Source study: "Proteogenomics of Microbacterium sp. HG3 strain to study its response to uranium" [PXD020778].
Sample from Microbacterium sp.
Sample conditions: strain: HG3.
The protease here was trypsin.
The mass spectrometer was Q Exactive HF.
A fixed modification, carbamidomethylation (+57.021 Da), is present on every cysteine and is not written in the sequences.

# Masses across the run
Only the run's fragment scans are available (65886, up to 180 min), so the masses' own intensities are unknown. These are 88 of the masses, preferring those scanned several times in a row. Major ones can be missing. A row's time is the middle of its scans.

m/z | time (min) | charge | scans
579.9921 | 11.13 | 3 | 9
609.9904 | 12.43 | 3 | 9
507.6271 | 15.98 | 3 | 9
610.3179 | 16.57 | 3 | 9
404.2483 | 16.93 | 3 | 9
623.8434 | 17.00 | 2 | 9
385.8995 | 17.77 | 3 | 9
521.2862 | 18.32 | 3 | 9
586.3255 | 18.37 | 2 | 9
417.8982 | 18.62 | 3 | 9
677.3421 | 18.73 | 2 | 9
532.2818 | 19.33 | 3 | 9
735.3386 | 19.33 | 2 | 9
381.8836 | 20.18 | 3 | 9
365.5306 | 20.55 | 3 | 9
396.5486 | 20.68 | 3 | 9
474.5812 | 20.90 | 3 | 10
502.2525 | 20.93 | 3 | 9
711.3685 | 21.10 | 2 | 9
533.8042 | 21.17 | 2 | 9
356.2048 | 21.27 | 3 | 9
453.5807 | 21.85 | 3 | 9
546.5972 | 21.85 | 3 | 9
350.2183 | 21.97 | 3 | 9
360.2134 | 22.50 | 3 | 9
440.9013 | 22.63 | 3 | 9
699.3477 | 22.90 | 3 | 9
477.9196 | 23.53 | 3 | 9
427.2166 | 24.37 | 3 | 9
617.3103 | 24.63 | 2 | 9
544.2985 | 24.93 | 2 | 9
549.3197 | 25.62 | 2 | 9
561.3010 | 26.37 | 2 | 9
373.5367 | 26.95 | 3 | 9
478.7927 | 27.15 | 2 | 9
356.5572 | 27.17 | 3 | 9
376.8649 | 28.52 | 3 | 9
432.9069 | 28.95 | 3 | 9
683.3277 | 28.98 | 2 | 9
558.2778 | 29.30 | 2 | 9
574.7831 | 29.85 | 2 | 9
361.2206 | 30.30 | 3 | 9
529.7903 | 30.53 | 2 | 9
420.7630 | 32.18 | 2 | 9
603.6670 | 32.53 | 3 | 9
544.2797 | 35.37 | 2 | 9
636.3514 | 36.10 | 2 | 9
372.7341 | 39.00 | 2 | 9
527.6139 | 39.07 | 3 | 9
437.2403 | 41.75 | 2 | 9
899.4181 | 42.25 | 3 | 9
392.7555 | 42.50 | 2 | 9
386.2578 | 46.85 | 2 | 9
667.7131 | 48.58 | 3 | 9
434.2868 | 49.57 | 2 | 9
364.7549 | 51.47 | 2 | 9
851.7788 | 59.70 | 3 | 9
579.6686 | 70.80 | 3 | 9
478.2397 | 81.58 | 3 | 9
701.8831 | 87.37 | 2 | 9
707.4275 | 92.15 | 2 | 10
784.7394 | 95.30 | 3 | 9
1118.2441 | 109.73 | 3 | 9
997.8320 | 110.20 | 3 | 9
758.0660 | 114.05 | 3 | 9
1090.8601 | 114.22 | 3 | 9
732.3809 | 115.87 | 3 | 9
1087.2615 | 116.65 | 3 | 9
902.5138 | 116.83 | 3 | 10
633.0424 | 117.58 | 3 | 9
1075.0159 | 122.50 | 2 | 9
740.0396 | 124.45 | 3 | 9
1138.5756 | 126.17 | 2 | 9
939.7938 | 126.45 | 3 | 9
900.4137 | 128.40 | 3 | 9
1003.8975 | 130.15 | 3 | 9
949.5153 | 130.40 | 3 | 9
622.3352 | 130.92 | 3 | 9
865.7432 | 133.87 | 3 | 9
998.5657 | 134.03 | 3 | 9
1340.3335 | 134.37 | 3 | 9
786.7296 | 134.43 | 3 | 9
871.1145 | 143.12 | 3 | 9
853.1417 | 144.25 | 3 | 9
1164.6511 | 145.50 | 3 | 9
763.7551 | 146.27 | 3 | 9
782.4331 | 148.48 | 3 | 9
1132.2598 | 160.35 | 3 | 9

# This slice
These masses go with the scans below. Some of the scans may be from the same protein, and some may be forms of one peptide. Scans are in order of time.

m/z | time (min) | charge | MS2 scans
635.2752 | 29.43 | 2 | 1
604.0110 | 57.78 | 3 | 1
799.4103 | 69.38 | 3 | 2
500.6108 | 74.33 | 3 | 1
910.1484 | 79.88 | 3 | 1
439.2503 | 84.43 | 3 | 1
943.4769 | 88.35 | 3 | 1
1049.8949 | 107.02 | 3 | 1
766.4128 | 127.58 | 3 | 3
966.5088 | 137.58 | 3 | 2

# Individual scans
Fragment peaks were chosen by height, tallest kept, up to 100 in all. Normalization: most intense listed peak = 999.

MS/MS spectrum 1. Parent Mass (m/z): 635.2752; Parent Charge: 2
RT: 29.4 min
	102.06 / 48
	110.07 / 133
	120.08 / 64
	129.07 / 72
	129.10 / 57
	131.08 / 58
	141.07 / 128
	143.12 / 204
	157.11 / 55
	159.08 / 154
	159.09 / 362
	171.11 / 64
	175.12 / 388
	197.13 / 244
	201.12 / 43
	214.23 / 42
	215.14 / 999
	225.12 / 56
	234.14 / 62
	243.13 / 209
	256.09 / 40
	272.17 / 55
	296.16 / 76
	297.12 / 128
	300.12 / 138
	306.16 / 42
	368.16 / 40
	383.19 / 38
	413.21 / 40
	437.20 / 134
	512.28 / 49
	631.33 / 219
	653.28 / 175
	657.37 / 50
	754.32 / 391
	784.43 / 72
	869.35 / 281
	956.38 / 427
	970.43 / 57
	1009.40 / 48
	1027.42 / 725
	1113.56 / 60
Peak annotations: 175.12 [y1 +R], 306.16 [y2 +M], 437.20 [y3 +M], 653.28 [y5 +SE], 754.32 [y6 +T], 869.35 [y7 +D], 956.38 [y8 +S], 1027.42 [y9 +A], 243.13 [b2 +EI], 157.11 [y1-H2O], 1009.40 [y9-H2O], 225.12 [b2-H2O], 296.16 [b3-H2O], 383.19 [b4-H2O], 102.06 [a1], 215.14 [a2], 131.08 [int. AS-CO], 141.07 [int. AS-H2O], 159.08 [int. AS]
Sequences that fit:
1. EIASDTSEMMR, probability 99%

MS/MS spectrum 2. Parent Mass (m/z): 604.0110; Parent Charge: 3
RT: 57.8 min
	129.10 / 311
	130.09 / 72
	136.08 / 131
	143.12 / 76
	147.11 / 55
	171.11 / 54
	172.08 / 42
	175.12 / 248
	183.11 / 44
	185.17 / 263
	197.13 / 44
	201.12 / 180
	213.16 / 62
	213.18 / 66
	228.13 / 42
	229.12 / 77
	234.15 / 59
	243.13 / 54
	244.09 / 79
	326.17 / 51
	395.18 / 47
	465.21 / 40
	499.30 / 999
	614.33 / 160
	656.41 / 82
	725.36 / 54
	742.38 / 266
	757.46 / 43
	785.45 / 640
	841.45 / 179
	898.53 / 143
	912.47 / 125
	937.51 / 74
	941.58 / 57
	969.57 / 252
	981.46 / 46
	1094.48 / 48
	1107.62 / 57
Peak annotations: 175.12 [y1 +R], 499.30 [y5], 614.33 [y6 +D], 742.38 [y7 +Q], 841.45 [y8 +V], 656.41 [b6], 785.45 [b7 +E], 898.53 [b8 +I], 969.57 [b9 +A], 725.36 [y7-NH3], 228.13 [b4-NH3++], 757.46 [a7], 941.58 [a9], 143.12 [int. AV-CO], 171.11 [int. AV], 243.13 [int. LE], 244.09 [int. QD]
Sequences that fit:
1. TRTLALEIAVQDPAGVR, probability 99%

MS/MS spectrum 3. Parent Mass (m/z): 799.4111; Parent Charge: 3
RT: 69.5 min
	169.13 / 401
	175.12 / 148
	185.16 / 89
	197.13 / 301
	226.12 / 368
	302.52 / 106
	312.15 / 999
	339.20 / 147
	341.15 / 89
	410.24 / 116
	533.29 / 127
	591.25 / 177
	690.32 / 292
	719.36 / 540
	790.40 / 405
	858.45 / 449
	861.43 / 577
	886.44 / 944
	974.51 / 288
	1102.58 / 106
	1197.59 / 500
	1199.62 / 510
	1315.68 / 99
Peak annotations: 533.29 [y5], 719.36 [y7 +GE], 790.40 [y8 +A], 861.43 [y9 +A], 974.51 [y10 +L], 1102.58 [y12 +GA], 1199.62 [y13 +P], 591.25 [b5], 690.32 [b6 +V], 886.44 [b8 +PV], 1197.59 [b11 +PVD], 858.45 [a8], 169.13 [int. VP-CO], 197.13 [int. VP], 226.12 [int. PGA], 312.15 [int. DVP], 339.20 [int. PGAL], 341.15 [int. DPGA], 410.24 [int. PGALA]
Sequences that fit:
1. FRDGDVPVPVDPGALAAGESEAVK, probability 90%

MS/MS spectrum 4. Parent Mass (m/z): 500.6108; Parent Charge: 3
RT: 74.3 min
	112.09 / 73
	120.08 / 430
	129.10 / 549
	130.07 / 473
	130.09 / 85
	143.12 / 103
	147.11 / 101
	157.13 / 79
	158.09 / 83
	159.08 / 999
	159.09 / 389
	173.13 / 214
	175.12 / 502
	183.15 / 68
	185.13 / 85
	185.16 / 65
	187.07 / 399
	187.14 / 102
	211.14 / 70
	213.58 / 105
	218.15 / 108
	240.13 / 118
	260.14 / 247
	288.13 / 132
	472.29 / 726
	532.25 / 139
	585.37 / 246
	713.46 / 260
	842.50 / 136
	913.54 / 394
Peak annotations: 175.12 [y1 +R], 472.29 [y4 +PSI], 585.37 [y5 +L], 713.46 [y6 +K], 842.50 [y7 +E], 913.54 [y8 +A], 187.07 [b2 +DA], 158.09 [y1-NH3], 159.08 [a2], 157.13 [int. AI-CO], 183.15 [int. LP-CO], 185.13 [int. AI], 211.14 [int. LP], 260.14 [int. TW-CO], 288.13 [int. TW], 112.09 [imm(R-NH3)], 159.09 [imm(W)]
Sequences that fit:
1. DAITWAEKLPSIR, probability 99%

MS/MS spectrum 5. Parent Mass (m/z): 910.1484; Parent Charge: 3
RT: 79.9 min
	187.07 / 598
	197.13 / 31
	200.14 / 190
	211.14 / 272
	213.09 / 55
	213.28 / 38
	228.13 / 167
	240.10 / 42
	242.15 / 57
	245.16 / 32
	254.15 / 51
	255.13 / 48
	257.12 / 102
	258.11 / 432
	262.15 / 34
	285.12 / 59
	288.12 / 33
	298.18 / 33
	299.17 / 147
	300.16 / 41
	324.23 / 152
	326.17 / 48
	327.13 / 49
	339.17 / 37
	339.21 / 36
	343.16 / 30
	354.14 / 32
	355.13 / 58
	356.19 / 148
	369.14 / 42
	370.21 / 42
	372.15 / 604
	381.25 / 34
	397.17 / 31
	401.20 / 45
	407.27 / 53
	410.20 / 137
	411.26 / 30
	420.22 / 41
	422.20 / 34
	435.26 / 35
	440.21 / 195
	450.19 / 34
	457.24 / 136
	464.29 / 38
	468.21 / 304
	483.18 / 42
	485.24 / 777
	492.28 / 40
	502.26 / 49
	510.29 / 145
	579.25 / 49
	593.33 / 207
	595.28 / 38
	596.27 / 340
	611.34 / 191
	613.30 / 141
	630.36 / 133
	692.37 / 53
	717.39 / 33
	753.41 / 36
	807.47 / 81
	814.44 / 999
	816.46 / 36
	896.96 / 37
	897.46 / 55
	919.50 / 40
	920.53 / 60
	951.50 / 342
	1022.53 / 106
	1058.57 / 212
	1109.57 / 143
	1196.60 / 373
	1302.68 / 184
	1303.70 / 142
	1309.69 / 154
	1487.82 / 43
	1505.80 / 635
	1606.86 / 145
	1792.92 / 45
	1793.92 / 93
Peak annotations: 262.15 [y2 +SR], 420.22 [y4 +SA], 630.36 [y6 +PL], 717.39 [y7 +S], 814.44 [y8 +P], 951.50 [y9 +H], 1109.57 [y11 +SA], 1196.60 [y12 +S], 1309.69 [y13 +I], 1505.80 [y15 +PV], 753.41 [y15++], 1606.86 [y16 +T], 1792.92 [y18 +GE], 896.96 [y18++], 1058.57 [y21++ +PLL], 187.07 [b2 +DA], 258.11 [b3 +A], 372.15 [b4 +N], 485.24 [b5 +L], 613.30 [b6 +Q], 240.10 [b3-H2O], 354.14 [b4-H2O], 355.13 [b4-NH3], 468.21 [b5-NH3], 595.28 [b6-H2O], 596.27 [b6-NH3], 457.24 [a5], 197.13 [int. PV], 200.14 [int. NL-CO], 211.14 [int. PL], 228.13 [int. NL], 242.15 [int. LQ], 257.12 [int. AAN], 288.12 [int. GET], 298.18 [int. TPV], 299.17 [int. ANL], 300.16 [int. LGE], 324.23 [int. PLL], 339.21 [int. LQP], 356.19 [int. NLQ], 370.21 [int. AANL], 381.25 [int. PLLG], 401.20 [int. LGET], 411.26 [int. TPVI], 510.29 [int. PLLGE], 611.34 [int. PLLGET], 897.46 [y18++ iso1], 1793.92 [y18 iso1]
Sequences that fit:
1. DAANLQPLLGETPVISSAHPSPLSASR, probability 99%

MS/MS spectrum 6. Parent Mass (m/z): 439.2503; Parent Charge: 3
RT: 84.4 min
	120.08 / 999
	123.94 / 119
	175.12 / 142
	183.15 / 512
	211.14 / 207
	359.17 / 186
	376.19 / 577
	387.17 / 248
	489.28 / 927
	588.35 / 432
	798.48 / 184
Peak annotations: 175.12 [y1 +R], 376.19 [y3 +SN], 489.28 [y4 +L], 588.35 [y5 +V], 798.48 [y7 +PI], 359.17 [y3-NH3], 387.17 [b4-H2O], 183.15 [int. LP-CO], 211.14 [int. LP], 120.08 [imm(F)]
Sequences that fit:
1. EAGFLPIVLSNR, probability 90%

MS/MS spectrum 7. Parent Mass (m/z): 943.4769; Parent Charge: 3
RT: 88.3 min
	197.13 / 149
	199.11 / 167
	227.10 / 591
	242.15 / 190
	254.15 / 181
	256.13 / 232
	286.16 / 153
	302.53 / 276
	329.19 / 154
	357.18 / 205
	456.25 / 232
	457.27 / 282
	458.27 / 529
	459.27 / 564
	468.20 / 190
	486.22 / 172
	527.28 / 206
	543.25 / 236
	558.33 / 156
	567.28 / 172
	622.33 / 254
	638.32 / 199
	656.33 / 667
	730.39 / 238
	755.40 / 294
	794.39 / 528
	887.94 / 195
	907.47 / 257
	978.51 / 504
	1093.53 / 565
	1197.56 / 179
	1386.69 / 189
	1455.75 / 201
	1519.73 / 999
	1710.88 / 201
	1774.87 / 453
Peak annotations: 622.33 [y5], 794.39 [y7 +GD], 907.47 [y8 +L], 978.51 [y9 +A], 1093.53 [y10 +D], 1774.87 [y17], 887.94 [y17++], 486.22 [b5], 543.25 [b6 +G], 656.33 [b7 +L], 755.40 [b8 +V], 730.39 [y7-CH4SO], 1455.75 [y14-CH4SO], 638.32 [b7-H2O], 199.11 [int. PT], 227.10 [int. PE], 242.15 [int. AGL], 256.13 [int. GPT], 286.16 [int. VW], 357.18 [int. DAGL]
Sequences that fit:
1. AVEDAGLVWIGPTPESIDALGDKM[+15.9949]TAR, probability 90%

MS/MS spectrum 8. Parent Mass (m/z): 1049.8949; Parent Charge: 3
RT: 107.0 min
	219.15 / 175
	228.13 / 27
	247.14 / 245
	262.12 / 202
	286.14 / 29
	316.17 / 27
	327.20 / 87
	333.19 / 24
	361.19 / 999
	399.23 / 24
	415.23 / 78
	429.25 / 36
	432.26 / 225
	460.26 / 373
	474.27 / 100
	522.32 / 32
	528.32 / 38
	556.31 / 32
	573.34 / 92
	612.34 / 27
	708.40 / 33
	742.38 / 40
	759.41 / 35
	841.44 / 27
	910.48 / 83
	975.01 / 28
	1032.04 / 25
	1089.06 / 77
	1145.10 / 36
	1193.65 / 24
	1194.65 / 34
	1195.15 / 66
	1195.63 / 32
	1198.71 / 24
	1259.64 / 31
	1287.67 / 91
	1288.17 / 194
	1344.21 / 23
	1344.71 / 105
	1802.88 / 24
Peak annotations: nothing assigned
Sequences that fit: no reliable match
Seems to contain ions of: VFNVIGEVLNLEPGETIEVTERWPIHR, charge 3, m/z 1049.57; its peaks: 247.14 [b2], 361.19 [b3], 460.26 [b4], 522.32 [y4], 573.34 [b5], 708.40 [y5], 759.41 [b7], 1193.65 [y9]

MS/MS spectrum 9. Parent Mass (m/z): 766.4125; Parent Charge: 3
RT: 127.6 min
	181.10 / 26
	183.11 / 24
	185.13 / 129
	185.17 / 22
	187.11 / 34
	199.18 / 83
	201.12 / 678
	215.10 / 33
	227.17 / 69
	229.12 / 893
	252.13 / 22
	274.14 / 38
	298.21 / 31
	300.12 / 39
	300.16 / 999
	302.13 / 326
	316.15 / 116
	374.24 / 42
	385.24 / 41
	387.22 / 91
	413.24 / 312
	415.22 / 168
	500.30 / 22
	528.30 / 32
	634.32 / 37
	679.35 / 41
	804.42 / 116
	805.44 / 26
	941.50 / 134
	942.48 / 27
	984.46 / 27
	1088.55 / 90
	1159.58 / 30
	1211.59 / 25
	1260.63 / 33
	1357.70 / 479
Peak annotations: 374.24 [y4], 634.32 [y6 +ME], 804.42 [y8 +GL], 941.50 [y9 +H], 1088.55 [y10 +F], 1260.63 [y12 +TA], 1357.70 [y13 +P], 679.35 [y13++], 229.12 [b2 +DL], 300.16 [b3 +A], 413.24 [b4 +L], 201.12 [a2], 385.24 [a4], 185.13 [int. LA], 187.11 [int. DV-CO], 199.18 [int. LL-CO], 215.10 [int. DV], 227.17 [int. LL], 298.21 [int. LAL], 302.13 [int. SDV], 316.15 [int. LSD], 415.22 [int. LSDV]
Sequences that fit:
1. DLALLSDVLPTAFHGLMEAGVK, probability 99%

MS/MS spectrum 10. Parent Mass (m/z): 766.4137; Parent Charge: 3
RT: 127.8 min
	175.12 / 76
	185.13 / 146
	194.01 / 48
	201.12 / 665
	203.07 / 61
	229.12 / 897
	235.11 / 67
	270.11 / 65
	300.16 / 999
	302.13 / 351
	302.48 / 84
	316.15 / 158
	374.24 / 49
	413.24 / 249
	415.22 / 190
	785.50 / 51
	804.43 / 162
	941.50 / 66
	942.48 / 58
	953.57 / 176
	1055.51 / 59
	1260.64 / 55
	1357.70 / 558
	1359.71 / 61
Same precursor as scan 9 and at about the same time. Recurring here: that scan's b2, b3, b4, y4, y8, y9, y12 and y13.
Peak annotations: 374.24 [y4], 804.43 [y8], 941.50 [y9 +H], 1260.64 [y12 +TAF], 1357.70 [y13 +P], 229.12 [b2 +DL], 300.16 [b3 +A], 413.24 [b4 +L], 201.12 [a2], 185.13 [int. LA], 203.07 [int. SD], 302.13 [int. SDV], 316.15 [int. LSD], 415.22 [int. LSDV]
Sequences that fit:
1. DLALLSDVLPTAFHGLMEAGVK, probability 90%

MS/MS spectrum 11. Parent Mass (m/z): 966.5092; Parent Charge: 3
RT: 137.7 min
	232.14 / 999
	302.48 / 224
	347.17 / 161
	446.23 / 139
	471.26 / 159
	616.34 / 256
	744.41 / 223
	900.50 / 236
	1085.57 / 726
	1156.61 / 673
Peak annotations: 232.14 [y2 +GR], 347.17 [y3 +D], 446.23 [y4 +V], 616.34 [y6 +GI], 744.41 [y7 +Q], 900.50 [y9 +GV], 1085.57 [y11 +GQ], 1156.61 [y12 +A], 471.26 [b5]
Sequences that fit:
1. AITNAASGPLAAVESFAAVAGQGVQGIVDGR, probability 90%

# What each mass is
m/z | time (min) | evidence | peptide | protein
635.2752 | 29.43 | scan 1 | EIASDTSEMMR | -
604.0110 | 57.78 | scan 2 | TRTLALEIAVQDPAGVR | cutC
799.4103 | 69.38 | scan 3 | FRDGDVPVPVDPGALAAGESEAVK | -
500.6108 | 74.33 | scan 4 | DAITWAEKLPSIR | -
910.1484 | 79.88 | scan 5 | DAANLQPLLGETPVISSAHPSPLSASR | -
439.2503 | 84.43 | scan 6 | EAGFLPIVLSNR | -
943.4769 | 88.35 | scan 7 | AVEDAGLVWIGPTPESIDALGDKM[+15.9949]TAR | -
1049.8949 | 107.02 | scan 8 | unknown | -
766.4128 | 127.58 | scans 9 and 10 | DLALLSDVLPTAFHGLMEAGVK | -
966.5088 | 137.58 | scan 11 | AITNAASGPLAAVESFAAVAGQGVQGIVDGR | -